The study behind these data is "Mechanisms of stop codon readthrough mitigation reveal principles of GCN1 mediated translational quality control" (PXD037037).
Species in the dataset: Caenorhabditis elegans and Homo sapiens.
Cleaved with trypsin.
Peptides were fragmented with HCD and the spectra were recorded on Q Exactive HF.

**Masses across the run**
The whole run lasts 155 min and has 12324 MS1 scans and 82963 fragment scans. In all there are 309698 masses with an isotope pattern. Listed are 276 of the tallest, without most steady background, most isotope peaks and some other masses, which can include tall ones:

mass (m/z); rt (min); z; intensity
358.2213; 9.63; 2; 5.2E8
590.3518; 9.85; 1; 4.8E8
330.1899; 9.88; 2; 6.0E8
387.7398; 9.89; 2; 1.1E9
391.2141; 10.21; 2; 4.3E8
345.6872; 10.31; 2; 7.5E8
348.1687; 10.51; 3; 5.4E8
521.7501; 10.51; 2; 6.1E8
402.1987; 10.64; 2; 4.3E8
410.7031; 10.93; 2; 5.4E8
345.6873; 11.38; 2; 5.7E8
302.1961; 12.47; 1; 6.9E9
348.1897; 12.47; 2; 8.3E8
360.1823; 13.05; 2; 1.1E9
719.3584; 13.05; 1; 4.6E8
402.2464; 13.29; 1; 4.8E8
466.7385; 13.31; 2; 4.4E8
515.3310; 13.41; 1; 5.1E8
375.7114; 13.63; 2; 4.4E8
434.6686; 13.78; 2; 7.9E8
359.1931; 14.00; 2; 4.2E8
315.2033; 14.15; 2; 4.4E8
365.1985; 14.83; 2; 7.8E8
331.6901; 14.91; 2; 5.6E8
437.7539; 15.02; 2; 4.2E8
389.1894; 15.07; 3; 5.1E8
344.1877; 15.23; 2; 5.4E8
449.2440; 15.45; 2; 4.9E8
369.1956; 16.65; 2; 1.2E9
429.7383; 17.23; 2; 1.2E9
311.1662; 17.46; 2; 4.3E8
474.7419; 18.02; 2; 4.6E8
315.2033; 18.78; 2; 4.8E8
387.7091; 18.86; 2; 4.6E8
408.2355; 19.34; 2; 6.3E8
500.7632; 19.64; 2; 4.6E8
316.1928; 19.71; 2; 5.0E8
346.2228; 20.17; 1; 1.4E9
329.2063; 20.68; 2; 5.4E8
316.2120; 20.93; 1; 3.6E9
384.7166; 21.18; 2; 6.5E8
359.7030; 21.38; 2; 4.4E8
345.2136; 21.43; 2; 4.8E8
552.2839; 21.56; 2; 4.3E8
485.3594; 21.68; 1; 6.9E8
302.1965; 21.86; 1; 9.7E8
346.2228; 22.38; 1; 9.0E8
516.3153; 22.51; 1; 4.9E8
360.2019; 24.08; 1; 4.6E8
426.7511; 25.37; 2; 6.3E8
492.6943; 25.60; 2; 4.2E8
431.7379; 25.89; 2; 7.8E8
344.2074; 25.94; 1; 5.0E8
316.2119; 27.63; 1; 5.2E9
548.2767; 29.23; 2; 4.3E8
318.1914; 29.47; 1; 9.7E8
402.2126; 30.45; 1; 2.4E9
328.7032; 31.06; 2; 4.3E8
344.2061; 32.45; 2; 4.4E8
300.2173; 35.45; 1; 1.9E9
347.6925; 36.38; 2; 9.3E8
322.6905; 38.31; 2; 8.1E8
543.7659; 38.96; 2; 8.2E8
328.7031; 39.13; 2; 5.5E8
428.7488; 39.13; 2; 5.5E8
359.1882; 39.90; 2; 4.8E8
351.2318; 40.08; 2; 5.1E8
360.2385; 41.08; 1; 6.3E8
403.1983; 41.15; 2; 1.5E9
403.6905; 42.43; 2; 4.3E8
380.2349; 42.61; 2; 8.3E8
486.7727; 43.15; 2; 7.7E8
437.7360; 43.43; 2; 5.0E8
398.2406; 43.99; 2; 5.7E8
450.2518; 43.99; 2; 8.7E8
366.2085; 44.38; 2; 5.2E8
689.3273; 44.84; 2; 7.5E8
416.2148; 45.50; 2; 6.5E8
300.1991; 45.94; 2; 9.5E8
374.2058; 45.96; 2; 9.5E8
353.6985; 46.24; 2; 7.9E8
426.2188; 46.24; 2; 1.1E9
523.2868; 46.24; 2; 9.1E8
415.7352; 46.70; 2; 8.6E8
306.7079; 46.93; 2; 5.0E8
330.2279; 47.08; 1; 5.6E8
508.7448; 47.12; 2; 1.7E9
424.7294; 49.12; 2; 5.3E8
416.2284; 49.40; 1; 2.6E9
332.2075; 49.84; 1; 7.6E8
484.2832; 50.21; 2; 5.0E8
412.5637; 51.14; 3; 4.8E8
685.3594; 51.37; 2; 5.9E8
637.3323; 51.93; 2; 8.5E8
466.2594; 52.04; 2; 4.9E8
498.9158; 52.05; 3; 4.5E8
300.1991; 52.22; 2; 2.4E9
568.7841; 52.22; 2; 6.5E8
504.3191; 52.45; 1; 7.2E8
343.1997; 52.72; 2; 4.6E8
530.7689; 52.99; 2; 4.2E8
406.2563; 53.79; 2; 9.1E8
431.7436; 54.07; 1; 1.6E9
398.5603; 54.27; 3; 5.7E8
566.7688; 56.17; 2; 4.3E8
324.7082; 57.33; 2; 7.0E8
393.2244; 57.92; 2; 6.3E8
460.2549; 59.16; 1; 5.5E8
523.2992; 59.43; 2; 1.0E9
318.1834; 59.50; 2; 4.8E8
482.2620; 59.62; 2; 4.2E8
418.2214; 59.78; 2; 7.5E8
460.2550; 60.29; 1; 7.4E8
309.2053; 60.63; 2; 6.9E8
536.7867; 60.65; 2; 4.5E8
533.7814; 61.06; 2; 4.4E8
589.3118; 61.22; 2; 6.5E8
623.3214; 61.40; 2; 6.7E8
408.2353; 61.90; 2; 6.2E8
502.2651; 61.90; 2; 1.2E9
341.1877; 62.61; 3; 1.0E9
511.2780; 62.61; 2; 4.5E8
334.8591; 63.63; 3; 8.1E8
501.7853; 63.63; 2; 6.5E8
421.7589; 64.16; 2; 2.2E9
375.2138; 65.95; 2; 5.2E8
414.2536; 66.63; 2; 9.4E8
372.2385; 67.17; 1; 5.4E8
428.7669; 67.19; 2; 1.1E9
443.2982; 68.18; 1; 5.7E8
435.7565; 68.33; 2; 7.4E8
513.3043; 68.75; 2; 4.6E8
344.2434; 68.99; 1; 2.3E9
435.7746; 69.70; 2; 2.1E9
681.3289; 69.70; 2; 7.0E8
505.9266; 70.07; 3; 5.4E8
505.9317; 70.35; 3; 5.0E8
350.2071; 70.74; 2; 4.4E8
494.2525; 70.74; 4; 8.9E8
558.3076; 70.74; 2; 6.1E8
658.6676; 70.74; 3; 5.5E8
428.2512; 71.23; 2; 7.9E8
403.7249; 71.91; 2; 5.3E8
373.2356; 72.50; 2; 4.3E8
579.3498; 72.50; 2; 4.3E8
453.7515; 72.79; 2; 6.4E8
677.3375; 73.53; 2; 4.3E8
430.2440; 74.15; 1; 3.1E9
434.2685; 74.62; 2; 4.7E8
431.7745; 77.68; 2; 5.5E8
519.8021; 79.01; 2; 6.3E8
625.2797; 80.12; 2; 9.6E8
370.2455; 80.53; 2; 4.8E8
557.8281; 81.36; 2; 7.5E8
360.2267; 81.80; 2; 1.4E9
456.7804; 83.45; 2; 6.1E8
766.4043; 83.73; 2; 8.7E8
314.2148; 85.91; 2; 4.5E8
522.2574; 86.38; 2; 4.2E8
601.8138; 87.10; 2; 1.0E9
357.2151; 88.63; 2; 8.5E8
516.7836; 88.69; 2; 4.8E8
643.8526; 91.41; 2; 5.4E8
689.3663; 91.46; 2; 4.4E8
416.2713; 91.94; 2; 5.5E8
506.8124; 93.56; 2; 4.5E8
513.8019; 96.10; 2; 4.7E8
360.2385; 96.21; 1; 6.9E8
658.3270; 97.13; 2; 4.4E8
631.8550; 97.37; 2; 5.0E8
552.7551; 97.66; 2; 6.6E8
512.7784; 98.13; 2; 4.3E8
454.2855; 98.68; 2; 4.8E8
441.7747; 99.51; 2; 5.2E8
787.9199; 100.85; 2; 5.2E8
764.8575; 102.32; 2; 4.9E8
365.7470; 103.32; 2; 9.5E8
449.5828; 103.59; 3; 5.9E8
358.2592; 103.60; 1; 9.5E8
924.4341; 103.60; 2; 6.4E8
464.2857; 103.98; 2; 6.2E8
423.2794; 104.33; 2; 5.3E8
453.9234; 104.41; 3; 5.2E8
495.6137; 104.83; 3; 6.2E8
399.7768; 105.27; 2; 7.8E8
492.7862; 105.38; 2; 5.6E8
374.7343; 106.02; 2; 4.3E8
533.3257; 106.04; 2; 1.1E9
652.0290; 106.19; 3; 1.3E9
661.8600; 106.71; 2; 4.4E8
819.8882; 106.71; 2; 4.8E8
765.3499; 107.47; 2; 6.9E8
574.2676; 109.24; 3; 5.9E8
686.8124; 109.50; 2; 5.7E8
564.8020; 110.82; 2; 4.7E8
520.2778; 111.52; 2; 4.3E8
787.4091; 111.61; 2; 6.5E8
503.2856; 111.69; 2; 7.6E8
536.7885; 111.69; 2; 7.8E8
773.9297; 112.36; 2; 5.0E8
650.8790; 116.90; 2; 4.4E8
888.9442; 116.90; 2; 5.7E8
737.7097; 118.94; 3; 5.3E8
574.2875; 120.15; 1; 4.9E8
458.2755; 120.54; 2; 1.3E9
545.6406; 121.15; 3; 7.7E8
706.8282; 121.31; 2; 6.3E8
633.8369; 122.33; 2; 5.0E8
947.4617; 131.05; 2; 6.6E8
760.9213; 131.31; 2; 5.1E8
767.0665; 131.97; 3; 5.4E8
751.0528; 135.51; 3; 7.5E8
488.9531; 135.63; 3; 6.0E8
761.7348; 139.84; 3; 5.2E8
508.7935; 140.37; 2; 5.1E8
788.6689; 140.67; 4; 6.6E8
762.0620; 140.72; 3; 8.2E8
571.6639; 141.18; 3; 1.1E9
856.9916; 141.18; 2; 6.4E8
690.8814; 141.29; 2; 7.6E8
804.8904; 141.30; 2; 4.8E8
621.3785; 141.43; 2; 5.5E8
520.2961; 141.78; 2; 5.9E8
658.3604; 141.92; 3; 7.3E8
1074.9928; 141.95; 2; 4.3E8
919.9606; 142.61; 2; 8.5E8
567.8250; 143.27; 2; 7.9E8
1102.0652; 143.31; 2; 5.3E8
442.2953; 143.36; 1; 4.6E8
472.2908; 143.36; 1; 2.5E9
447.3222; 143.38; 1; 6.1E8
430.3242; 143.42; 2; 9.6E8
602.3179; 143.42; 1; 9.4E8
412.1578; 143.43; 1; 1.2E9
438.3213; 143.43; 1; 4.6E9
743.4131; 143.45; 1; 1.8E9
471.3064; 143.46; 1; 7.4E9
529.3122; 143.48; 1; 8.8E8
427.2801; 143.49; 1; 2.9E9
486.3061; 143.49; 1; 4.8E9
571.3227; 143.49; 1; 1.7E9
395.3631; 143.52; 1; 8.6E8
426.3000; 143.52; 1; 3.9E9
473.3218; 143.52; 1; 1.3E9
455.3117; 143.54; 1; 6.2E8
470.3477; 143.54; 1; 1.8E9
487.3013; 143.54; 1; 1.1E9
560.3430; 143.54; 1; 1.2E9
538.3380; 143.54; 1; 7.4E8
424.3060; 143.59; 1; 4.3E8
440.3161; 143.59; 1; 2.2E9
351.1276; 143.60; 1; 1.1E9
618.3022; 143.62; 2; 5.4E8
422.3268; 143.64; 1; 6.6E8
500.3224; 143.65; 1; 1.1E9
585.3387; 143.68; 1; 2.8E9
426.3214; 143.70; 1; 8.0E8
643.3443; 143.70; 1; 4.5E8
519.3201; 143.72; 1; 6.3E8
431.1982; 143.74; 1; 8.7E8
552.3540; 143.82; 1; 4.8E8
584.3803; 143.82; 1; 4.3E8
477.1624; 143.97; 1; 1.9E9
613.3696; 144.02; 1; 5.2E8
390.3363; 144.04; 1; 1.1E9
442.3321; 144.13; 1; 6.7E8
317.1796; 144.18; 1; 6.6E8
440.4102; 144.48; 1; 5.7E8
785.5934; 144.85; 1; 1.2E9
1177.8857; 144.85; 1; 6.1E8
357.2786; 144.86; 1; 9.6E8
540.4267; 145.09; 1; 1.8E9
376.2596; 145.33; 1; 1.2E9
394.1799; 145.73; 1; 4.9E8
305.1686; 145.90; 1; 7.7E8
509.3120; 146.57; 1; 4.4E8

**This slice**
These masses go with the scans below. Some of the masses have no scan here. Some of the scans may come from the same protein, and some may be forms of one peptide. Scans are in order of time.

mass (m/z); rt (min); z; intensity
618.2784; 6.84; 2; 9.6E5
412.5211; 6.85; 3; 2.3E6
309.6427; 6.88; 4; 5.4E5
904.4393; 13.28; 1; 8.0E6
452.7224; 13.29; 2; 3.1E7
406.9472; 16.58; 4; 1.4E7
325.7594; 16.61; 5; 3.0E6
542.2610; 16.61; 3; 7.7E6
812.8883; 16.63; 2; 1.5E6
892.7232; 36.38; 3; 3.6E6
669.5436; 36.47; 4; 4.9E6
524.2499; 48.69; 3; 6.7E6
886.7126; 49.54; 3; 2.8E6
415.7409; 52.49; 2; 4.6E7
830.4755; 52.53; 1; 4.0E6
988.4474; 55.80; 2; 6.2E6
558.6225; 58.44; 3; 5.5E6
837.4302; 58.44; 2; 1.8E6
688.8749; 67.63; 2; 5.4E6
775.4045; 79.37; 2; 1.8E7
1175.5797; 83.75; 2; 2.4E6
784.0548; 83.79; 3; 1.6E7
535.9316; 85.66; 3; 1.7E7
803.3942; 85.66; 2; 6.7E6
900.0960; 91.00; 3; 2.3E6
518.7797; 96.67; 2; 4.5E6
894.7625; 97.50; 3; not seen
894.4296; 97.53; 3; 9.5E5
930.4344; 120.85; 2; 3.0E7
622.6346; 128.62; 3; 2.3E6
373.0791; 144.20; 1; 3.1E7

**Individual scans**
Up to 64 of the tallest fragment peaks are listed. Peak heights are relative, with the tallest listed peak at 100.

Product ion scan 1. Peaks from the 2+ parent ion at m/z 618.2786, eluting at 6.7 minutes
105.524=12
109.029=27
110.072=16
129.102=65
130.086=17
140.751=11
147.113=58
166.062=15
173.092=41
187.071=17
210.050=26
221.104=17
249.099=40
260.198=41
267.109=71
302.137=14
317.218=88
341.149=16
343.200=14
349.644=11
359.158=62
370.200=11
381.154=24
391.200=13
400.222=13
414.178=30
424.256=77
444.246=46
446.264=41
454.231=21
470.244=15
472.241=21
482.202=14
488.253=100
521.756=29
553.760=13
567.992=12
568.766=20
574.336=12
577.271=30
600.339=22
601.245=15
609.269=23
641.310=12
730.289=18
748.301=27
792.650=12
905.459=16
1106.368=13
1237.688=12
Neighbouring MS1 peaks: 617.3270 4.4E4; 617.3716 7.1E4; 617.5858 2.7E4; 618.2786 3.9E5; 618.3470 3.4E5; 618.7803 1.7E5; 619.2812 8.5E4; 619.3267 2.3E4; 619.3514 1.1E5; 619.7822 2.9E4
Peak labels: {"y1": 147.113, "y3": 391.200, "y4": 488.253, "y9²⁺": 553.760, "b2": 267.109, "b3": 381.154, "b4": 482.202, "b6": 748.301, "y1-H2O": 129.102, "y1-NH3": 130.086, "y4-CH4SO": 424.256, "y4-H2O": 470.244, "y9-CH4SO²⁺": 521.756, "b2-H2O": 249.099, "b5-H2O": 601.245, "b6-H2O": 730.289, "b7-H2O²⁺": 414.178, "precursor-H2O²⁺": 609.269, "imm. H": 110.072}
Suggested sequence: EHNTHEPPM(+15.99)K
Assignment confidence: 99%
Source protein: CCHC-type domain-containing protein (CELE_F15D4.5, Q93513)

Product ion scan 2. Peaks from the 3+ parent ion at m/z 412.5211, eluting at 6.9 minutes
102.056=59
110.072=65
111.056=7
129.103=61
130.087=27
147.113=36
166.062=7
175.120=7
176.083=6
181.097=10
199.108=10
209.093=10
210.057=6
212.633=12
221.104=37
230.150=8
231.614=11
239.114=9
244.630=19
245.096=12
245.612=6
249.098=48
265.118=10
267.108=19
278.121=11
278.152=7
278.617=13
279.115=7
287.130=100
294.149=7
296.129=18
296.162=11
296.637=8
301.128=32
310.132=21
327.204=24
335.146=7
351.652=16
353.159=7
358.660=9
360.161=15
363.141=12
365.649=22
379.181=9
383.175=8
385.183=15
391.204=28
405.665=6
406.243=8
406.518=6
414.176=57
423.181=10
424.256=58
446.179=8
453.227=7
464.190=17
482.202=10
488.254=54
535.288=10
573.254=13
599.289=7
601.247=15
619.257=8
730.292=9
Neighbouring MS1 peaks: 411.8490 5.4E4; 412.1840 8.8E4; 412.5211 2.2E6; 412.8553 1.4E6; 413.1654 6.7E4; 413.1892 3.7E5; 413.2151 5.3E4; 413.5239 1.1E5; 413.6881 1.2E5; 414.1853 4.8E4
The same neutral mass as scan 1, in a different charge state and at about the same time. The peaks in common include scan 1's b2, b4, y1, y3 and y4.
Peak labels: {"y1": 147.113, "y2": 294.149, "y3": 391.204, "y4": 488.254, "y4²⁺": 244.630, "b2": 267.108, "b4": 482.202, "b5": 619.257, "b5²⁺": 310.132, "b7²⁺": 423.181, "y1-H2O": 129.103, "y1-NH3": 130.087, "y2-CH4SO": 230.150, "y3-CH4SO": 327.204, "y4-CH4SO": 424.256, "y4-CH4SO²⁺": 212.633, "y5-H2O": 599.289, "b2-H2O": 249.098, "b3-H2O": 363.141, "b4-H2O": 464.190, "b5-H2O": 601.247, "b5-H2O²⁺": 301.128, "b6-H2O": 730.292, "b6-H2O²⁺": 365.649, "b7-H2O²⁺": 414.176, "a1": 102.056, "a2": 239.114, "a3": 353.159, "precursor-H2O³⁺": 406.518, "internal PM(+15.99)": 245.096, "imm. H": 110.072}
Suggested sequence: EHNTHEPPM(+15.99)K
Assignment confidence: 99%
Source protein: CCHC-type domain-containing protein (CELE_F15D4.5, Q93513)

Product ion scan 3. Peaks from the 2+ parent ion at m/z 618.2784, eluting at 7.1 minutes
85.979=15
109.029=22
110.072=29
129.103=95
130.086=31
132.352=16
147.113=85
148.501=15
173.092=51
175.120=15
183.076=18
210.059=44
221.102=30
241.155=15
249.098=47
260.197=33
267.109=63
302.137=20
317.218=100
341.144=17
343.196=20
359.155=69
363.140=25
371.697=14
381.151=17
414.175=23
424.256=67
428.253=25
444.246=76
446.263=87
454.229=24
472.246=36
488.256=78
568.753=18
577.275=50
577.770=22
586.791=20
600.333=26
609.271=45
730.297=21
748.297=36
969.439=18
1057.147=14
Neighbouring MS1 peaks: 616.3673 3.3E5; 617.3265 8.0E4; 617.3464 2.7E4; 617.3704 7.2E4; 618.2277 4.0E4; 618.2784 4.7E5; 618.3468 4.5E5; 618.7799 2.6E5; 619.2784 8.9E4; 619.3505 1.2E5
The same precursor as scan 1 and at about the same time. The peaks in common include that scan's b2, b3, b6, y1 and y4.
Peak labels: {"y1": 147.113, "y4": 488.256, "y8": 969.439, "b2": 267.109, "b3": 381.151, "b6": 748.297, "y1-H2O": 129.103, "y1-NH3": 130.086, "y4-CH4SO": 424.256, "b2-H2O": 249.098, "b3-H2O": 363.140, "b6-H2O": 730.297, "b7-H2O²⁺": 414.175, "precursor-H2O²⁺": 609.271, "imm. H": 110.072}
Suggested sequence: EHNTHEPPM(+15.99)K
Assignment confidence: 90%
Source protein: CCHC-type domain-containing protein (CELE_F15D4.5, Q93513)

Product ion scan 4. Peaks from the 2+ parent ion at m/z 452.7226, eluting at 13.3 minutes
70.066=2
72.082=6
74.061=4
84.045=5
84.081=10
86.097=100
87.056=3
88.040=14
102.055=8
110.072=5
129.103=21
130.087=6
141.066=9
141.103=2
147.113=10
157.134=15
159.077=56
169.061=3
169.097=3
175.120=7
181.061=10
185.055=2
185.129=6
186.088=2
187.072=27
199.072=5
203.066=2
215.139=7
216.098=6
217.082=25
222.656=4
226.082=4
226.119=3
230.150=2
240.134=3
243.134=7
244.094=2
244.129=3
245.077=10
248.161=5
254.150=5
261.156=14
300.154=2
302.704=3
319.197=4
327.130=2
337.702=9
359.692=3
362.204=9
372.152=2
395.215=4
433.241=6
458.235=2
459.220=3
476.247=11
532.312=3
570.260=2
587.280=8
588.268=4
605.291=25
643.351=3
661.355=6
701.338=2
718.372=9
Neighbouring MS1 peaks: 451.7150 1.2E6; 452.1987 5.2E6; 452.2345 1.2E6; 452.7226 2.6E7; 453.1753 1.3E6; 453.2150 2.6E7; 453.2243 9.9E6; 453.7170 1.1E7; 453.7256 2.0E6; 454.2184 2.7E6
Peak labels: {"y1": 147.113, "y2": 261.156, "y3": 362.204, "y4": 476.247, "y5": 605.291, "y6": 718.372, "y6²⁺": 359.692, "b2": 187.072, "b3": 300.154, "y1-H2O": 129.103, "y1-NH3": 130.087, "y2-NH3": 244.129, "y4-H2O": 458.235, "y4-NH3": 459.220, "y5-H2O": 587.280, "y5-NH3": 588.268, "b2-H2O": 169.061, "a1": 88.040, "a2": 159.077, "internal AI-CO": 157.134, "internal AI": 185.129, "internal IE-CO": 215.139, "internal NT": 216.098, "internal EN-H2O": 226.082, "internal IE": 243.134, "internal EN": 244.094, "imm. T": 74.061, "imm. E-H2O": 84.045, "imm. K-NH3": 84.081, "imm. L/I": 86.097, "imm. N": 87.056, "imm. E": 102.055}
Suggested sequence: DAIENTNK
Assignment confidence: 99%
Source protein: CCHC-type domain-containing protein (CELE_F15D4.5, Q93513)

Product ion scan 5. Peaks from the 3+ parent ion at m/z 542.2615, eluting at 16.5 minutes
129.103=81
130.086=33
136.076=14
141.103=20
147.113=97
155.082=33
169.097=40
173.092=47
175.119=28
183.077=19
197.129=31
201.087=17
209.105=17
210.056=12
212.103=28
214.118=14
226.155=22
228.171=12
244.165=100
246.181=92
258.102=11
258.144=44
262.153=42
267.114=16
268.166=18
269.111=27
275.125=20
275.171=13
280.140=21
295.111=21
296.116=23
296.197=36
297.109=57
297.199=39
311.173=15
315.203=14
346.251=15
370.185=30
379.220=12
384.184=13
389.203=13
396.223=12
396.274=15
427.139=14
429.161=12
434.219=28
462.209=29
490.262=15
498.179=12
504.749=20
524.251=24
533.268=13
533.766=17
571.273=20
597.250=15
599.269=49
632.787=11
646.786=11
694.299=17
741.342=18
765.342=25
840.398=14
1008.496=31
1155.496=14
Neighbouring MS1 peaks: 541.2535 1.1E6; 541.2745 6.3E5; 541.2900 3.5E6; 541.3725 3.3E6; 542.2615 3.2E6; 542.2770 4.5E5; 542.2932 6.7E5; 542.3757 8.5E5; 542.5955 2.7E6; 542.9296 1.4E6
Peak labels: {"y1": 147.113, "y2": 244.165, "y3": 315.203, "y6": 741.342, "y7": 840.398, "y9": 1008.496, "y9²⁺": 504.749, "b2": 201.087, "y1-H2O": 129.103, "y1-NH3": 130.086, "y2-H2O": 226.155, "b2-H2O": 183.077, "b5-H2O": 462.209, "b6-H2O": 599.269, "b8-H2O²⁺": 384.184, "b11-H2O": 1155.496, "b12-H2O²⁺": 646.786, "a2": 173.092, "internal AAA": 214.118, "internal PAV": 268.166, "internal AAH": 280.140, "internal C(+57.02)EH": 427.139, "internal C(+57.02)EHA": 498.179, "internal PAVC(+57.02)EH": 694.299}
Suggested sequence: EAAAHHPAVC(+57.02)EHAPK
Assignment confidence: 99%
Source protein: CCHC-type domain-containing protein (CELE_F15D4.5, Q93513)

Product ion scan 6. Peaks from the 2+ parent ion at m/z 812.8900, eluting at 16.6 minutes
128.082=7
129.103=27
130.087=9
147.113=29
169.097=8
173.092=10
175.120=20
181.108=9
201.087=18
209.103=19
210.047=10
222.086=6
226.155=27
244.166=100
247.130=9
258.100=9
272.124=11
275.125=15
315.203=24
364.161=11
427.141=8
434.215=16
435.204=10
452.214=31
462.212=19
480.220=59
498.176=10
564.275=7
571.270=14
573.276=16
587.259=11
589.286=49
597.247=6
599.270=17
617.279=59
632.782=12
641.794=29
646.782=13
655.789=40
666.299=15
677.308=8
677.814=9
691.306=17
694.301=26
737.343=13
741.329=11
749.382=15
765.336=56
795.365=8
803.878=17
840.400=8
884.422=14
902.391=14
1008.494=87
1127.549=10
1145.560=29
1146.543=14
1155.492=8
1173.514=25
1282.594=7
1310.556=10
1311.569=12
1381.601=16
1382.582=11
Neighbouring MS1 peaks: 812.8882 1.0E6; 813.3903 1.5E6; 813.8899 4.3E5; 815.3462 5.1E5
The same neutral mass as scan 5, in a different charge state and at about the same time. Recurring here: scan 5's b2, y1, y2, y3, y6, y7 and y9.
Peak labels: {"y1": 147.113, "y2": 244.166, "y3": 315.203, "y6": 741.329, "y7": 840.400, "y9": 1008.494, "y10": 1145.560, "y10²⁺": 573.276, "y11": 1282.594, "b2": 201.087, "b3": 272.124, "b5": 480.220, "b6": 617.279, "b11": 1173.514, "b11²⁺": 587.259, "b12": 1310.556, "b12²⁺": 655.789, "b13": 1381.601, "b13²⁺": 691.306, "y1-H2O": 129.103, "y1-NH3": 130.087, "y2-H2O": 226.155, "y5-NH3": 564.275, "y10-H2O": 1127.549, "b5-H2O": 462.212, "b6-H2O": 599.270, "b11-H2O": 1155.492, "b12-H2O²⁺": 646.782, "a2": 173.092, "a6": 589.286, "precursor-H2O²⁺": 803.878, "internal PA": 169.097, "internal AH-CO": 181.108, "internal AH": 209.103, "internal HH-CO": 247.130, "internal HH": 275.125, "internal C(+57.02)EH": 427.141, "internal C(+57.02)EHA": 498.176, "internal PAVC(+57.02)EH": 694.301, "b12+i": 1311.569}
Suggested sequence: EAAAHHPAVC(+57.02)EHAPK
Assignment confidence: 99%
Source protein: CCHC-type domain-containing protein (CELE_F15D4.5, Q93513)

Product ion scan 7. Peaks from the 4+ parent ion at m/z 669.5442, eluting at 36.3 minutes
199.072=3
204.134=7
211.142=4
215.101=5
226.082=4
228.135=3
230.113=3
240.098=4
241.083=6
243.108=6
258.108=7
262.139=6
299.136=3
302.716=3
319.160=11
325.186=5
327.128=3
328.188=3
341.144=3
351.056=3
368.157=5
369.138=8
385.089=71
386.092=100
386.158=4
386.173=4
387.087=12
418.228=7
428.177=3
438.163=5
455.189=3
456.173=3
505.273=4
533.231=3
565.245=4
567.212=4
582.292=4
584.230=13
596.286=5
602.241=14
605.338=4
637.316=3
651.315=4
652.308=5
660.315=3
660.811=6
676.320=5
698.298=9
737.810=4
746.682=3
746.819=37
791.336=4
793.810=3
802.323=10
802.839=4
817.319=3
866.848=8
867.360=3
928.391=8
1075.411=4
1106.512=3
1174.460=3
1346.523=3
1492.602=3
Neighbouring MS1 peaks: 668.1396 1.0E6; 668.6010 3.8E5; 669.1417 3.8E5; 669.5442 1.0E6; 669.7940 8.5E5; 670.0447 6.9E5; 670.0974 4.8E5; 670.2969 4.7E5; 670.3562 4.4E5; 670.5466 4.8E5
Peak labels: {"y2": 262.139, "y3": 319.160, "y4": 418.228, "y6": 676.320, "y7": 791.336, "y8": 928.391, "y9²⁺": 533.231, "y12²⁺": 698.298, "y13": 1492.602, "y13²⁺": 746.819, "b2": 258.108, "b3": 386.173, "b5": 602.241, "y13-H2O²⁺": 737.810, "y14-H2O²⁺": 802.323, "y14-NH3²⁺": 802.839, "y15-NH3²⁺": 866.848, "b2-H2O": 240.098, "b2-NH3": 241.083, "b3-H2O": 368.157, "b3-NH3": 369.138, "b4-H2O": 455.189, "b4-NH3": 456.173, "b5-H2O": 584.230, "a2": 230.113, "internal PSN": 299.136, "internal PLN": 325.186, "internal EPSN": 428.177}
Suggested sequence: QEQSEPLNQEPSNEHHDEEVGDK
Assignment confidence: 99%
Source protein: Large neutral amino acids transporter small subunit 1 (aat-3, A0A0K3AVL7)

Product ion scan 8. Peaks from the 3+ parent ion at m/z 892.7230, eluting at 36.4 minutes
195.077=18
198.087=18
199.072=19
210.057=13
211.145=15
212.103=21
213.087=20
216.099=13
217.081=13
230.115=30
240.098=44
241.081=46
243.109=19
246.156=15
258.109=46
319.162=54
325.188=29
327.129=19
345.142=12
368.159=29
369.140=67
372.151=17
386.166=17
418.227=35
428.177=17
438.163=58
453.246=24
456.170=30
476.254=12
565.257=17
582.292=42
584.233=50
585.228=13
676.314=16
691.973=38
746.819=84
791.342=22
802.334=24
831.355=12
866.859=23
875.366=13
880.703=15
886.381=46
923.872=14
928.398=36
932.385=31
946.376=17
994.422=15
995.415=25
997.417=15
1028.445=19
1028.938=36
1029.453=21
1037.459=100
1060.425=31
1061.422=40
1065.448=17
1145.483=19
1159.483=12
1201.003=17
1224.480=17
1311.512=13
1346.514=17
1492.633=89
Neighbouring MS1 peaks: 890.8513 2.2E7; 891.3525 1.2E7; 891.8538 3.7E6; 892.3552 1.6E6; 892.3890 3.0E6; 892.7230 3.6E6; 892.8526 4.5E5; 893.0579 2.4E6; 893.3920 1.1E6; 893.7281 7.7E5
Peak labels: {"y3": 319.162, "y4": 418.227, "y6": 676.314, "y7": 791.342, "y8": 928.398, "y9": 1065.448, "y13": 1492.633, "y13²⁺": 746.819, "y15²⁺": 875.366, "y16²⁺": 932.385, "y18²⁺": 1037.459, "y20²⁺": 1145.483, "b2": 258.109, "b3": 386.166, "y14-H2O²⁺": 802.334, "y15-NH3²⁺": 866.859, "y16-NH3²⁺": 923.872, "y18-H2O²⁺": 1028.445, "y18-NH3²⁺": 1028.938, "y21-NH3²⁺": 1201.003, "b2-H2O": 240.098, "b2-NH3": 241.081, "b3-H2O": 368.159, "b3-NH3": 369.140, "b4-NH3": 456.170, "b5-H2O": 584.233, "a2": 230.115, "precursor-H2O³⁺": 886.381, "internal QS-H2O": 198.087, "internal SE-H2O": 199.072, "internal PL": 211.145, "internal QS": 216.099, "internal SE": 217.081, "internal NQ": 243.109, "internal PLN": 325.188, "internal EQS-H2O": 327.129, "internal EQS": 345.142, "internal NQE": 372.151, "internal EPSN": 428.177, "internal PLNQ": 453.246}
Suggested sequence: QEQSEPLNQEPSNEHHDEEVGDK isolated at M+1
Assignment confidence: 99%
Source protein: Large neutral amino acids transporter small subunit 1 (aat-3, A0A0K3AVL7)

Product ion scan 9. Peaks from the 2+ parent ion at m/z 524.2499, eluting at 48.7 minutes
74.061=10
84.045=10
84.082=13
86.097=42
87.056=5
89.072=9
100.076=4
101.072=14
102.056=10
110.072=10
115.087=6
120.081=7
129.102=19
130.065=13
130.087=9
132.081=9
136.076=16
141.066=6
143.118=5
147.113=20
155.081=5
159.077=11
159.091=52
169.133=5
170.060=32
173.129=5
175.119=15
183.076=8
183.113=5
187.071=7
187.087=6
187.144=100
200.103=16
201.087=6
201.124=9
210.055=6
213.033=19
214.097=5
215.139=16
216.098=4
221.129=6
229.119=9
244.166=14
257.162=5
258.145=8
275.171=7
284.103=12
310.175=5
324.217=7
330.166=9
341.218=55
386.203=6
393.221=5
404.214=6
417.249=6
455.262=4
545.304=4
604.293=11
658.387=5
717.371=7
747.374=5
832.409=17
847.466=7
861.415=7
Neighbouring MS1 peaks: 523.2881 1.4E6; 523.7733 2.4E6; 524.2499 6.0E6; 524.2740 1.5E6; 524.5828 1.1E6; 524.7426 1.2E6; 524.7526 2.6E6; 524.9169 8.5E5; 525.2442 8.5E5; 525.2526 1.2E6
Peak labels: {"y1": 147.113, "y2": 244.166, "y3": 341.218, "y4": 455.262, "y6": 747.374, "y7": 861.415, "y1-H2O": 129.102, "y1-NH3": 130.087, "b2-NH3": 284.103, "imm. E-H2O": 84.045, "imm. K-NH3": 84.082, "imm. N": 87.056, "imm. E": 102.056, "imm. Y": 136.076, "imm. W": 159.091}
Suggested sequence: WNEYNPPK
Assignment confidence: 95%
Source protein: CCHC-type domain-containing protein (CELE_F15D4.5, Q93513)
Likely interfering peptide: TLDLAEEQK (2+), giving b2 215.139, y2 275.171, b3 330.166, y3 404.214, y5 604.293, y7 832.409

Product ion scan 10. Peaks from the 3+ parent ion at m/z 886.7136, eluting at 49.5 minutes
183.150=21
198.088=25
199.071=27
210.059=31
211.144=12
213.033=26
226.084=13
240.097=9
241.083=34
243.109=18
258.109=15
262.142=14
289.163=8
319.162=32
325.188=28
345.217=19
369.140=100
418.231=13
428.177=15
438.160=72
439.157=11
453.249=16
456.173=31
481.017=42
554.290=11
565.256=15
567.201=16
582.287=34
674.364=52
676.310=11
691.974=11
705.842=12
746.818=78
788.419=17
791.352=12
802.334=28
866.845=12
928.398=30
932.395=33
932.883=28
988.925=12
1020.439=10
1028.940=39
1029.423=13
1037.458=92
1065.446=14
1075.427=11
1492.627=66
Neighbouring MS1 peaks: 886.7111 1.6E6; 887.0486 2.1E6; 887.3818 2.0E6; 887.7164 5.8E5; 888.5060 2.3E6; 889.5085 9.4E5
Relative to scan 7, the neutral mass is about 17.03 Da lighter. Recurring here: that scan's y2, y3, y4, y6, y7, y8, y13 and y13²⁺. Shifted by that mass: scan 7's b2 to 241.083, b3 to 369.140.
Peak labels: {"y2": 262.142, "y3": 319.162, "y4": 418.231, "y6": 676.310, "y7": 791.352, "y8": 928.398, "y9": 1065.446, "y13": 1492.627, "y13²⁺": 746.818, "y16²⁺": 932.395, "y17²⁺": 988.925, "b2": 241.083, "b3": 369.140, "b4": 456.173, "b9": 1037.458, "y14-H2O²⁺": 802.334, "y15-NH3²⁺": 866.845, "y18-NH3²⁺": 1028.940, "b4-H2O": 438.160, "b5-H2O": 567.201, "b9-NH3": 1020.439, "a4": 428.177, "internal PL-CO": 183.150, "internal PL": 211.144, "internal EQ-H2O": 240.097, "internal NQ": 243.109, "internal EQ": 258.109, "internal PLN": 325.188, "internal PLNQ": 453.249, "internal PLNQE": 582.287}
Suggested sequence: (-17.03)-QEQSEPLNQEPSNEHHDEEVGDK
Assignment confidence: 99%
Source protein: Large neutral amino acids transporter small subunit 1 (aat-3, A0A0K3AVL7)

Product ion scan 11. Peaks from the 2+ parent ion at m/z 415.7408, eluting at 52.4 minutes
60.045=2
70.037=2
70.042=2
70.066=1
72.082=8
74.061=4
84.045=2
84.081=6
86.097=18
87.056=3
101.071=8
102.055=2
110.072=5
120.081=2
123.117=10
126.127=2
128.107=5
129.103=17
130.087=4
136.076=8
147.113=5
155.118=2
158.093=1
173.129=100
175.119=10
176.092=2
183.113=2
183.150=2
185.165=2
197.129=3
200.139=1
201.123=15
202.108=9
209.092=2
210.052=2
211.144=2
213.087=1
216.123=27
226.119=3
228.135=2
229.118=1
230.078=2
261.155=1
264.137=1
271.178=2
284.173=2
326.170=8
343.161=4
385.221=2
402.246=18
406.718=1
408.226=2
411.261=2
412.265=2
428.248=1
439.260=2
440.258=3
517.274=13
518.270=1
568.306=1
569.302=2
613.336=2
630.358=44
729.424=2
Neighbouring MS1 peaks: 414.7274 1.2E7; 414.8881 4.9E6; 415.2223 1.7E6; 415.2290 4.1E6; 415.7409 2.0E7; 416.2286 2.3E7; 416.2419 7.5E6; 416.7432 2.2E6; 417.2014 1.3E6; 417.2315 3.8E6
Peak labels: {"y1": 175.119, "y3": 402.246, "y4": 517.274, "y5": 630.358, "y6": 729.424, "b2": 201.123, "y1-NH3": 158.093, "y2-NH3": 271.178, "y3-NH3": 385.221, "y5-NH3": 613.336, "b2-H2O": 183.113, "a1": 74.061, "a2": 173.129, "internal NI-CO": 200.139, "internal NI": 228.135, "internal ID": 229.118, "internal DN": 230.078, "internal IDN": 343.161, "imm. V": 72.082, "imm. L/I": 86.097, "imm. N": 87.056}
Suggested sequence: TVIDNIR
Assignment confidence: 90%
Source protein: CCHC-type domain-containing protein (CELE_F15D4.5, Q93513)

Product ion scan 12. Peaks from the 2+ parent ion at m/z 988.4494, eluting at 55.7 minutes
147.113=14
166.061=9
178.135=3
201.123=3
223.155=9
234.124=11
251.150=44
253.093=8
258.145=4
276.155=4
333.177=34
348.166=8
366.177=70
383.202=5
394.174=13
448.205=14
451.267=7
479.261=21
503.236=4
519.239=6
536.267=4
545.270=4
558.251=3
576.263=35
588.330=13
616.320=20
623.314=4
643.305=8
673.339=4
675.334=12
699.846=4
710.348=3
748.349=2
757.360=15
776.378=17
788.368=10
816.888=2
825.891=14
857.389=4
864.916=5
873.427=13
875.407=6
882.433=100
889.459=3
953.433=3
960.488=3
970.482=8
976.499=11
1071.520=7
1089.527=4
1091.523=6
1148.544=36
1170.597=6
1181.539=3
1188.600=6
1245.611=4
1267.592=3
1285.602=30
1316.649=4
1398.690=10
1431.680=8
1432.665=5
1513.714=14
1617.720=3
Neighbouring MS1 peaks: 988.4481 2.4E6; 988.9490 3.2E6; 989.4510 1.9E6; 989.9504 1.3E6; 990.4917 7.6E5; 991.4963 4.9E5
Peak labels: none made
Suggested sequence: unassigned

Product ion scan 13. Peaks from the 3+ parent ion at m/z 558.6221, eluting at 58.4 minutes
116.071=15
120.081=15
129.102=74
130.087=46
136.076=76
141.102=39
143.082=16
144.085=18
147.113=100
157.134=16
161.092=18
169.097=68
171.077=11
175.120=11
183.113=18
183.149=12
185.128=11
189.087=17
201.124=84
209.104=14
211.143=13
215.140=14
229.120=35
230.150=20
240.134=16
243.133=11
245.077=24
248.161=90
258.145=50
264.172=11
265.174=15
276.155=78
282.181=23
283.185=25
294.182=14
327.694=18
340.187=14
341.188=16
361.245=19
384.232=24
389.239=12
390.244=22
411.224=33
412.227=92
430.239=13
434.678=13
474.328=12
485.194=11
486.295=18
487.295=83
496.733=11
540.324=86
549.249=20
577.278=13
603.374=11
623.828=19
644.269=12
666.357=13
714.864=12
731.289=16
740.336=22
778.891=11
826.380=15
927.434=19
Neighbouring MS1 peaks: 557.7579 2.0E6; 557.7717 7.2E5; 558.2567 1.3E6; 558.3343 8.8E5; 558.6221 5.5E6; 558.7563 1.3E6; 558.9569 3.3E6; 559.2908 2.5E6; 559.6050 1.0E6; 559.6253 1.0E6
Peak labels: {"y1": 147.113, "y2": 248.161, "y3": 361.245, "y4": 474.328, "y5": 603.374, "y10²⁺": 623.828, "b2": 229.120, "y1-H2O": 129.102, "y1-NH3": 130.087, "y2-H2O": 230.150, "y2-NH3²⁺": 116.071, "y12-NH3²⁺": 714.864, "y13-H2O²⁺": 778.891, "a2": 201.124, "imm. Y": 136.076}
Suggested sequence: VEQAHQNTYELITK
Assignment confidence: 99%
Source protein: CCHC-type domain-containing protein (CELE_F15D4.5, Q93513)

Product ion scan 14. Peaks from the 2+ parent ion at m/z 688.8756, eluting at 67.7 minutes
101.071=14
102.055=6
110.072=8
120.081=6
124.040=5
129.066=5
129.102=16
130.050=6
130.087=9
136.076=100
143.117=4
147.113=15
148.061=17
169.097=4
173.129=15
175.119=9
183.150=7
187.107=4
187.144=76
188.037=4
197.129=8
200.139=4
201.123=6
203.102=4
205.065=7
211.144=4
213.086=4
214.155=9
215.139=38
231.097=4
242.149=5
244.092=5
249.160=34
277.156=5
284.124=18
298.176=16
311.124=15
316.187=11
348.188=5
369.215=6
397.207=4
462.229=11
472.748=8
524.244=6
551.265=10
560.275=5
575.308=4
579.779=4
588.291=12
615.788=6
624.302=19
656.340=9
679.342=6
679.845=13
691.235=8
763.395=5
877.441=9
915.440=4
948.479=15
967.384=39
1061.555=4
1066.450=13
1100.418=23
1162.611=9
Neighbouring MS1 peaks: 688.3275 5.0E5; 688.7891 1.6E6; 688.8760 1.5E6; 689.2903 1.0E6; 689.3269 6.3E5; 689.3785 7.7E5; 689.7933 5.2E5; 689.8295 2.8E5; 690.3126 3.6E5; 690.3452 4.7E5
Peak labels: {"y1": 147.113, "y3": 348.188, "y4": 462.229, "y5": 575.308, "y7": 763.395, "y8": 877.441, "y9": 948.479, "y10": 1061.555, "y11": 1162.611, "b2": 215.139, "b3": 316.187, "y1-H2O": 129.102, "y1-NH3": 130.087, "b2-H2O": 197.129, "b3-H2O": 298.176, "a2": 187.144}
Suggested sequence: TITLANSTINSNK
Assignment confidence: 99%
Source protein: CCHC-type domain-containing protein (CELE_F15D4.5, Q93513)

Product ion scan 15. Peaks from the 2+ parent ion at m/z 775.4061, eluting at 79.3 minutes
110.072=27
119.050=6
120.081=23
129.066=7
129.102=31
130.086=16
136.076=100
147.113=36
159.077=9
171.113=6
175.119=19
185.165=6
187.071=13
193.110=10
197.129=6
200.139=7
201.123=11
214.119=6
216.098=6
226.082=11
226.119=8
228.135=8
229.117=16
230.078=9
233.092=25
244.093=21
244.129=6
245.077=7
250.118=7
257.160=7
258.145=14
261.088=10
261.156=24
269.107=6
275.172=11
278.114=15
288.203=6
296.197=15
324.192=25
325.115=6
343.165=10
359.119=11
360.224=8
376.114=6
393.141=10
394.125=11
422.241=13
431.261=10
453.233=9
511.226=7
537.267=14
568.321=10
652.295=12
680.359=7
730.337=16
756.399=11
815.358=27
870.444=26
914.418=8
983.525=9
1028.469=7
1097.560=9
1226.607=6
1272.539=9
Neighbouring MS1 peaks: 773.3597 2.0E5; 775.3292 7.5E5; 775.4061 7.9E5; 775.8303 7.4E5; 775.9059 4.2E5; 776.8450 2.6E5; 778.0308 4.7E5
Peak labels: {"y1": 147.113, "y2": 261.156, "y3": 360.224, "y4": 431.261, "y5": 568.321, "y7": 756.399, "y8": 870.444, "y9": 983.525, "y10": 1097.560, "y11": 1226.607, "b3": 324.192, "b4": 453.233, "b6": 680.359, "y1-H2O": 129.102, "y1-NH3": 130.086, "y2-NH3": 244.129, "a2": 197.129, "a3": 296.197, "imm. H": 110.072}
Suggested sequence: (-17.03)-QLVENINSTHAVNK
Assignment confidence: 99%
Source protein: CCHC-type domain-containing protein (CELE_F15D4.5, Q93513)

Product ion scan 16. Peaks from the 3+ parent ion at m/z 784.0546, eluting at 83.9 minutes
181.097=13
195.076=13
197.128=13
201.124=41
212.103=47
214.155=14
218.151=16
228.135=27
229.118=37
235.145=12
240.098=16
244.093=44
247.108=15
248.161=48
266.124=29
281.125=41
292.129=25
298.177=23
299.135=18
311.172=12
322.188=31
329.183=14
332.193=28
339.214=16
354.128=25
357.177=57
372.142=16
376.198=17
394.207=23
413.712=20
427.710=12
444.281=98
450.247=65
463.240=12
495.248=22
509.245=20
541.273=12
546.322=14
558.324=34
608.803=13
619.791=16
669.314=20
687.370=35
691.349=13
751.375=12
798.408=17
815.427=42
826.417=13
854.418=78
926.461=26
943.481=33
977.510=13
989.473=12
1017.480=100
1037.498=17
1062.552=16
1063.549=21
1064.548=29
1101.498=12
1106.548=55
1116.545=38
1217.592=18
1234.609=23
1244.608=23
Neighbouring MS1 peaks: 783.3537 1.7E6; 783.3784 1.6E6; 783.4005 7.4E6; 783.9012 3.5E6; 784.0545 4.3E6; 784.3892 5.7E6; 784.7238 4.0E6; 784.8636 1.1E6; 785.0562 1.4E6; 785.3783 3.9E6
Peak labels: {"y2": 248.161, "y4": 444.281, "y5": 558.324, "y6": 687.370, "y7": 815.427, "y8": 943.481, "y9": 1106.548, "y10": 1234.609, "b3": 322.188, "b4": 450.247, "b7": 691.349, "b8": 854.418, "b8²⁺": 427.710, "b9": 1017.480, "b9²⁺": 509.245, "b10": 1116.545, "b11": 1244.608, "y7-NH3": 798.408, "y8-NH3": 926.461, "y8-H2O²⁺": 463.240, "y10-NH3": 1217.592, "y10-H2O²⁺": 608.803, "a8": 826.417, "internal PV": 197.128, "internal VT": 201.124, "internal NP": 212.103, "internal VQ": 228.135, "internal EN": 244.093, "internal HQ": 266.124, "internal QY": 292.129, "internal PVT": 298.177, "internal NPV": 311.172}
Suggested sequence: ALHQPSGYYVQYQQENPVTK
Assignment confidence: 99%
Source protein: CCHC-type domain-containing protein (CELE_F15D4.5, Q93513)

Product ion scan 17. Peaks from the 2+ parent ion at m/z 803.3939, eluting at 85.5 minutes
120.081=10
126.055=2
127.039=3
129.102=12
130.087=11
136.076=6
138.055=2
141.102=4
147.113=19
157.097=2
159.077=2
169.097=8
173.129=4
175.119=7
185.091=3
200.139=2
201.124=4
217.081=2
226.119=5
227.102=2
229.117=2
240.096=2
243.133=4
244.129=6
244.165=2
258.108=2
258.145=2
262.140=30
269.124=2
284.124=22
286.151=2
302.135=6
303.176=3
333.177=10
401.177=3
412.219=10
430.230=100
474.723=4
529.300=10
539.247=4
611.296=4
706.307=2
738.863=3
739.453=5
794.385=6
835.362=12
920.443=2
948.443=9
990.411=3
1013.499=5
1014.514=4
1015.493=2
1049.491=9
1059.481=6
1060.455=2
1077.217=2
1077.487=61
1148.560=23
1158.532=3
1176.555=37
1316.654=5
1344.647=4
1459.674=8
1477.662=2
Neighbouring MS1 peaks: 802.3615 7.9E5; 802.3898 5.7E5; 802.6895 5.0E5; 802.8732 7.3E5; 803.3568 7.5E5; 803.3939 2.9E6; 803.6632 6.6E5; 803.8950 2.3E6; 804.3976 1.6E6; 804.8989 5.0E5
Peak labels: {"y1": 147.113, "y2": 262.140, "y3": 333.177, "y4": 430.230, "y5": 529.300, "y13²⁺": 738.863, "b2": 286.151, "b3": 401.177, "b7": 835.362, "b8": 948.443, "b8²⁺": 474.723, "b9": 1077.487, "b9²⁺": 539.247, "b10": 1176.555, "b12": 1344.647, "b13": 1459.674, "y1-H2O": 129.102, "y1-NH3": 130.087, "y2-H2O": 244.129, "y4-H2O": 412.219, "b2-NH3": 269.124, "b9-H2O": 1059.481, "b9-NH3": 1060.455, "b10-H2O": 1158.532, "a8": 920.443, "a9": 1049.491, "a10": 1148.560, "a12": 1316.654, "precursor-H2O²⁺": 794.385, "internal PA-CO": 141.102, "internal PA": 169.097, "internal EV-CO": 201.124, "internal DT": 217.081, "internal EV": 229.117, "internal EL": 243.133, "internal PAD": 284.124, "imm. F": 120.081}
Suggested sequence: ERDTFGELEVPADK
Assignment confidence: 99%
Source protein: Probable fumarate hydratase, mitochondrial (fum-1, O17214)

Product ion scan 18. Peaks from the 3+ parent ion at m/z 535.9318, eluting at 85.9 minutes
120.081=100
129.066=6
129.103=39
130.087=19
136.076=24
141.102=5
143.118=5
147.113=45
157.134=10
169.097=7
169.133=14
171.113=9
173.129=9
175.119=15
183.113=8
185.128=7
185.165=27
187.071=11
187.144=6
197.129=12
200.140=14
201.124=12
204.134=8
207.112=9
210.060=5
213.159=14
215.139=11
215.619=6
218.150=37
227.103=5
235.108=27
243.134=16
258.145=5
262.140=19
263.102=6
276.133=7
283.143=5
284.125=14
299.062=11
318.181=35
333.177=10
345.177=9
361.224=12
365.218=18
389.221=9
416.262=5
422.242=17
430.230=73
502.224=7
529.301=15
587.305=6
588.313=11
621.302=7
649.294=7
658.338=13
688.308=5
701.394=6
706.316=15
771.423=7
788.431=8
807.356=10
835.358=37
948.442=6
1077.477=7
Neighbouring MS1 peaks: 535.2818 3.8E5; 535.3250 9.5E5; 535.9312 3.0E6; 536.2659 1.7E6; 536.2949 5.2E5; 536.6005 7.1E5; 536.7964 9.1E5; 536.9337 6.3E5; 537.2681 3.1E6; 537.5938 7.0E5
The same neutral mass as scan 17, at another charge and at about the same time. Shared peaks include that scan's b7, b8, b9, y1, y2, y3, y4 and y5.
Peak labels: {"y1": 147.113, "y2": 262.140, "y3": 333.177, "y4": 430.230, "y4²⁺": 215.619, "y5": 529.301, "y6": 658.338, "y7": 771.423, "b4": 502.224, "b5": 649.294, "b6": 706.316, "b7": 835.358, "b8": 948.442, "b9": 1077.477, "y1-H2O": 129.103, "y1-NH3": 130.087, "b6-H2O": 688.308, "a5": 621.302, "internal PA-CO": 141.102, "internal PA": 169.097, "internal VP-CO": 169.133, "internal GE": 187.071, "internal VP": 197.129, "internal EL-CO": 215.139, "internal EL": 243.134, "internal PAD": 284.125, "imm. F": 120.081}
Suggested sequence: ERDTFGELEVPADK
Assignment confidence: 99%
Source protein: Probable fumarate hydratase, mitochondrial (fum-1, O17214)

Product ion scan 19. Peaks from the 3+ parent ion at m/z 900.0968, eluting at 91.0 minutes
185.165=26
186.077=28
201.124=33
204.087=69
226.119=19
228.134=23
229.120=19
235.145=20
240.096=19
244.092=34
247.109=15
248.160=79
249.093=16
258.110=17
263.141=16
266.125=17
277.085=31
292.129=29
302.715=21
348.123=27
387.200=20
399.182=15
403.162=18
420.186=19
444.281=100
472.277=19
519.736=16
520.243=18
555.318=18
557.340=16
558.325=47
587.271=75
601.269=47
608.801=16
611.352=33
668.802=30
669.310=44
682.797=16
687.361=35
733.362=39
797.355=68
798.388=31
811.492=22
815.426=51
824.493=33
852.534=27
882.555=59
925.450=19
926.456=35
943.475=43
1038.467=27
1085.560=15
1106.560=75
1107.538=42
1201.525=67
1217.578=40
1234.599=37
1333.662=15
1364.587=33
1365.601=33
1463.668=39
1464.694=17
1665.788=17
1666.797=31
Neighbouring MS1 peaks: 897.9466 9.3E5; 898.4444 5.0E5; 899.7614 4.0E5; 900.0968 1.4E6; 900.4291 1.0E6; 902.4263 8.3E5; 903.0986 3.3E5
Peak labels: {"y2": 248.160, "y4": 444.281, "y5": 558.325, "y6": 687.361, "y7": 815.426, "y8": 943.475, "y9": 1106.560, "y10": 1234.599, "y11": 1333.662, "b2": 277.085, "b3": 348.123, "b6": 669.310, "b7": 797.355, "b7²⁺": 399.182, "b10": 1038.467, "b10²⁺": 519.736, "b11": 1201.525, "b11²⁺": 601.269, "b12": 1364.587, "b12²⁺": 682.797, "b13": 1463.668, "y7-NH3": 798.388, "y8-NH3": 926.456, "y10-NH3": 1217.578, "y10-H2O²⁺": 608.801, "b7-CH4SO": 733.362, "a2": 249.093, "internal VT": 201.124, "internal QP": 226.119, "internal VQ": 228.134, "internal YV-CO": 235.145, "internal QE-H2O": 240.096, "internal EN": 244.092, "internal QE": 258.110, "internal YV": 263.141, "internal HQ": 266.125, "internal QY": 292.129, "internal QYQ": 420.186, "b10²⁺+i": 520.243, "b12+i": 1365.601}
Suggested sequence: M(+15.99)EAALHQPSGYYVQYQQENPVTK isolated at M+1
Assignment confidence: 99%
Source protein: CCHC-type domain-containing protein (CELE_F15D4.5, Q93513)

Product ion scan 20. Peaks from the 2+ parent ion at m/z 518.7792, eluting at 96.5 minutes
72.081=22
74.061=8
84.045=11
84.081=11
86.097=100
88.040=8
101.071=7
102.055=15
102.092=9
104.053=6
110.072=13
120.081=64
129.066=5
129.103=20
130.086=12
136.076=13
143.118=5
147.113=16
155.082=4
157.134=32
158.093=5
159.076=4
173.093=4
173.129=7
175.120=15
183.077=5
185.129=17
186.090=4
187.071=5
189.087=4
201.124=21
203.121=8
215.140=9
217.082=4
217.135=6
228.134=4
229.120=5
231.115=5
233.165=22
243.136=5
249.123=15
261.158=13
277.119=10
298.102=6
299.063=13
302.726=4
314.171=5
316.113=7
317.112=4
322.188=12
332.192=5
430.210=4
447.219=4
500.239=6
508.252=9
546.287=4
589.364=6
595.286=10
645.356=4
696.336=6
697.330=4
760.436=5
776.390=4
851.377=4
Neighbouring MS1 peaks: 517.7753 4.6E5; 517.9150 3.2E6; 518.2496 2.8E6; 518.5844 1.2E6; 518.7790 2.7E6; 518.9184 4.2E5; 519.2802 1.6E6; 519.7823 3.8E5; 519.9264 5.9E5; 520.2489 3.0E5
Peak labels: {"y1": 147.113, "y3": 332.192, "y4": 447.219, "y5": 546.287, "y6": 645.356, "b2": 261.158, "b7": 776.390, "y1-H2O": 129.103, "y1-NH3": 130.086, "y6-H2O²⁺": 314.171, "a2": 233.165, "internal DA-CO": 159.076, "internal DA": 187.071, "internal MV-CO": 203.121, "internal MV": 231.115, "imm. V": 72.081, "imm. K-NH3": 84.081, "imm. L/I": 86.097, "imm. D": 88.040, "imm. M": 104.053, "imm. F": 120.081}
Suggested sequence: LFMVVDANK
Assignment confidence: 99%
Source protein: Large neutral amino acids transporter small subunit 1 (aat-3, A0A0K3AVL7)

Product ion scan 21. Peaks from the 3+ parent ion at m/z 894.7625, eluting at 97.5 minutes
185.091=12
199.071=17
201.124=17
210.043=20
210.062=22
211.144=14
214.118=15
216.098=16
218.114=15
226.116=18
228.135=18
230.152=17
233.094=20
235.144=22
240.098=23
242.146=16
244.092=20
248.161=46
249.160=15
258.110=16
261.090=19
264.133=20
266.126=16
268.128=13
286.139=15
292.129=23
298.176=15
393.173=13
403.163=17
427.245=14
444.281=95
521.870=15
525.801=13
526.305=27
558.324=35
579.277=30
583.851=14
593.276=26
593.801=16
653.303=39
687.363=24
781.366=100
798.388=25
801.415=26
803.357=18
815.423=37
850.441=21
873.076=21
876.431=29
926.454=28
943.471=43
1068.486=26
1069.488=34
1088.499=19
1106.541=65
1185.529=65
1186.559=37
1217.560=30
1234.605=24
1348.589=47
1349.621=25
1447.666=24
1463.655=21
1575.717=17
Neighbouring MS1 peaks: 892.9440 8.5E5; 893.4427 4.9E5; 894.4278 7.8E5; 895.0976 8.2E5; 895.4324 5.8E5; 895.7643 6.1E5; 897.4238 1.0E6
Peak labels: {"y2": 248.161, "y4": 444.281, "y5": 558.324, "y6": 687.363, "y7": 815.423, "y8": 943.471, "y9": 1106.541, "y10": 1234.605, "b2": 261.090, "b4": 403.163, "b6": 653.303, "b7": 781.366, "b11": 1185.529, "b11²⁺": 593.276, "b12": 1348.589, "b13": 1447.666, "b14": 1575.717, "b21²⁺": 1217.560, "y2-H2O": 230.152, "y7-NH3": 798.388, "y8-NH3": 926.454, "a2": 233.094, "internal PS": 185.091, "internal VT": 201.124, "internal EN-CO": 216.098, "internal QP": 226.116, "internal VQ": 228.135, "internal QE-H2O": 240.098, "internal EN": 244.092, "internal QE": 258.110, "internal QY-CO": 264.133, "internal HQ": 266.126, "internal QY": 292.129, "internal PVT": 298.176}
Suggested sequence: MEAALHQPSGYYVQYQQENPVTK isolated at M+1
Assignment confidence: 99%
Source protein: CCHC-type domain-containing protein (CELE_F15D4.5, Q93513)

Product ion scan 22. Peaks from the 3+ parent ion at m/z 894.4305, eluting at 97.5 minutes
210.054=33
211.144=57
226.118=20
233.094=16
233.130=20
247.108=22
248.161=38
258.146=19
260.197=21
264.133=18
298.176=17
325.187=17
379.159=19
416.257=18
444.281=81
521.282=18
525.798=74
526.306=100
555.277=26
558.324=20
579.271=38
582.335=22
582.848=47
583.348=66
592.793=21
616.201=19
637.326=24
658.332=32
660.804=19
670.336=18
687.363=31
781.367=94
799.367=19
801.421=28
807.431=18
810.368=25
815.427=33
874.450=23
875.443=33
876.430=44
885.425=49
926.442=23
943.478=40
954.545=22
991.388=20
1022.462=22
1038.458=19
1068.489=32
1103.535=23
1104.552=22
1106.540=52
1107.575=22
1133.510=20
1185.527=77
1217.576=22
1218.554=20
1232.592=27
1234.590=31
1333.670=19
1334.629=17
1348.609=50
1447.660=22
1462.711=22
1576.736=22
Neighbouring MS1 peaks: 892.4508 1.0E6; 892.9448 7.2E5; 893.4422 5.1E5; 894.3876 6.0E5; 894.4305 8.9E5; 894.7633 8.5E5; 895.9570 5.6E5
Against scan 16, this peptide measures about 331.13 Da heavier. The peaks in common include scan 16's y2, y4, y5, y6, y7, y8, y9 and y10. Shifted by that mass: that scan's b4 to 781.367 (b7 here), b7 to 1022.462 (b10 here), b8 to 1185.527 (b11 here), b9 to 1348.609 (b12 here), b10 to 1447.660 (b13 here).
Peak labels: {"y2": 248.161, "y4": 444.281, "y5": 558.324, "y6": 687.363, "y7": 815.427, "y8": 943.478, "y9": 1106.540, "y10": 1234.590, "y11": 1333.670, "b7": 781.367, "b10": 1022.462, "b11": 1185.527, "b12": 1348.609, "b13": 1447.660, "b21²⁺": 1217.576, "y6-NH3": 670.336, "y8-NH3": 926.442, "y11-H2O²⁺": 658.332, "a2": 233.094, "internal PVT": 298.176}
Suggested sequence: MEAALHQPSGYYVQYQQENPVTK
Assignment confidence: 99%
Source protein: CCHC-type domain-containing protein (CELE_F15D4.5, Q93513)

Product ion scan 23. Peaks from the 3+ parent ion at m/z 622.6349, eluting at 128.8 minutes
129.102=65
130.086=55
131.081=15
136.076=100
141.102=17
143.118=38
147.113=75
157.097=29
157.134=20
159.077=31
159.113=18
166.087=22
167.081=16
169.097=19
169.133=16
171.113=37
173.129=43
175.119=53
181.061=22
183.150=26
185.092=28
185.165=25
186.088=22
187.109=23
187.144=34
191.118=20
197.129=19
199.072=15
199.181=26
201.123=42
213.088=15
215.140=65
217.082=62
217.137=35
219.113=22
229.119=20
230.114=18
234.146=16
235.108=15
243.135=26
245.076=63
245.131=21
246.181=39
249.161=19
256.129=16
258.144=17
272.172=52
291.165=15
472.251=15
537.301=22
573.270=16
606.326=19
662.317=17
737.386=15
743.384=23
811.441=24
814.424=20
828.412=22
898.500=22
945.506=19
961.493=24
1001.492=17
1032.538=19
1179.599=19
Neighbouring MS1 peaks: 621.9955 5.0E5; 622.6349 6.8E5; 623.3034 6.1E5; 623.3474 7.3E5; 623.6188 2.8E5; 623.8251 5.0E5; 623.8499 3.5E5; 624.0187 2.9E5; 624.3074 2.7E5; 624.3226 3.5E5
Peak labels: {"y1": 147.113, "y2": 234.146, "y3": 291.165, "y6": 606.326, "y7": 743.384, "y8": 814.424, "y9": 961.493, "y10": 1032.538, "y11": 1179.599, "y1-H2O": 129.102, "y1-NH3": 130.086, "y9-H2O²⁺": 472.251}
Suggested sequence: GDPSAASTFAFAHAMIGSK
Assignment confidence: 99%
Source protein: FIS1-related protein fis-2 (fis-2, Q6AHP8)

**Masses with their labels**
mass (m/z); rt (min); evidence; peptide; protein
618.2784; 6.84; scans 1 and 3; EHNTHEPPM(+15.99)K; CCHC-type domain-containing protein (Q93513)
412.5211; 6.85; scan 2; EHNTHEPPM(+15.99)K; CCHC-type domain-containing protein (Q93513)
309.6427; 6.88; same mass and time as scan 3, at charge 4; EHNTHEPPM(+15.99)K; CCHC-type domain-containing protein (Q93513)
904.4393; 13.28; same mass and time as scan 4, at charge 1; DAIENTNK; CCHC-type domain-containing protein (Q93513)
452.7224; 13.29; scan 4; DAIENTNK; CCHC-type domain-containing protein (Q93513)
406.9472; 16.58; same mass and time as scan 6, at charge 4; EAAAHHPAVC(+57.02)EHAPK; CCHC-type domain-containing protein (Q93513)
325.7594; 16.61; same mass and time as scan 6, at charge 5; EAAAHHPAVC(+57.02)EHAPK; CCHC-type domain-containing protein (Q93513)
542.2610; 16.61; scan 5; EAAAHHPAVC(+57.02)EHAPK; CCHC-type domain-containing protein (Q93513)
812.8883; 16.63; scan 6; EAAAHHPAVC(+57.02)EHAPK; CCHC-type domain-containing protein (Q93513)
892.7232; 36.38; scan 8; QEQSEPLNQEPSNEHHDEEVGDK isolated at M+1; aat-3
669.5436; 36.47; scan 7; QEQSEPLNQEPSNEHHDEEVGDK; aat-3
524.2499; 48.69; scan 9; WNEYNPPK; CCHC-type domain-containing protein (Q93513)
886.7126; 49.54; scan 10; (-17.03)-QEQSEPLNQEPSNEHHDEEVGDK; aat-3
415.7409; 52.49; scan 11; TVIDNIR; CCHC-type domain-containing protein (Q93513)
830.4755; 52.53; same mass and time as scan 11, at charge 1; TVIDNIR; CCHC-type domain-containing protein (Q93513)
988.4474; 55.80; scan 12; unassigned; -
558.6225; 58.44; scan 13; VEQAHQNTYELITK; CCHC-type domain-containing protein (Q93513)
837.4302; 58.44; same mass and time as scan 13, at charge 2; VEQAHQNTYELITK; CCHC-type domain-containing protein (Q93513)
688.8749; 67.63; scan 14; TITLANSTINSNK; CCHC-type domain-containing protein (Q93513)
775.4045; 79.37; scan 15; (-17.03)-QLVENINSTHAVNK; CCHC-type domain-containing protein (Q93513)
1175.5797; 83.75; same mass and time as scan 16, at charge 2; ALHQPSGYYVQYQQENPVTK; CCHC-type domain-containing protein (Q93513)
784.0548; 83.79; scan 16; ALHQPSGYYVQYQQENPVTK; CCHC-type domain-containing protein (Q93513)
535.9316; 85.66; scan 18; ERDTFGELEVPADK; fum-1
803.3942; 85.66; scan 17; ERDTFGELEVPADK; fum-1
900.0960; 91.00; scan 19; M(+15.99)EAALHQPSGYYVQYQQENPVTK isolated at M+1; CCHC-type domain-containing protein (Q93513)
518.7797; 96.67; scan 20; LFMVVDANK; aat-3
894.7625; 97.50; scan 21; MEAALHQPSGYYVQYQQENPVTK isolated at M+1; CCHC-type domain-containing protein (Q93513)
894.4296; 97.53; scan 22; MEAALHQPSGYYVQYQQENPVTK; CCHC-type domain-containing protein (Q93513)
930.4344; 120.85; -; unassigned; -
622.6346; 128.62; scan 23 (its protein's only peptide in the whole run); GDPSAASTFAFAHAMIGSK; fis-2 (rests on one peptide)
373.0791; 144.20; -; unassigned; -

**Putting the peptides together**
- Scans 1, 2, 3, 4, 5, 6, 9, 11, 13, 14, 15, 16, 19, 21 and 22: 10 peptides of CCHC-type domain-containing protein (CELE_F15D4.5, Q93513). These scans cover residues 223-236, 240-246, 257-270, 286-298, 322-344, 352-367 and 449-473 of its 491 residues.
- Scans 7, 8, 10 and 20: 2 peptides of Large neutral amino acids transporter small subunit 1 (aat-3, A0A0K3AVL7). These scans cover residues 40-62 and 519-527 of its 529 residues.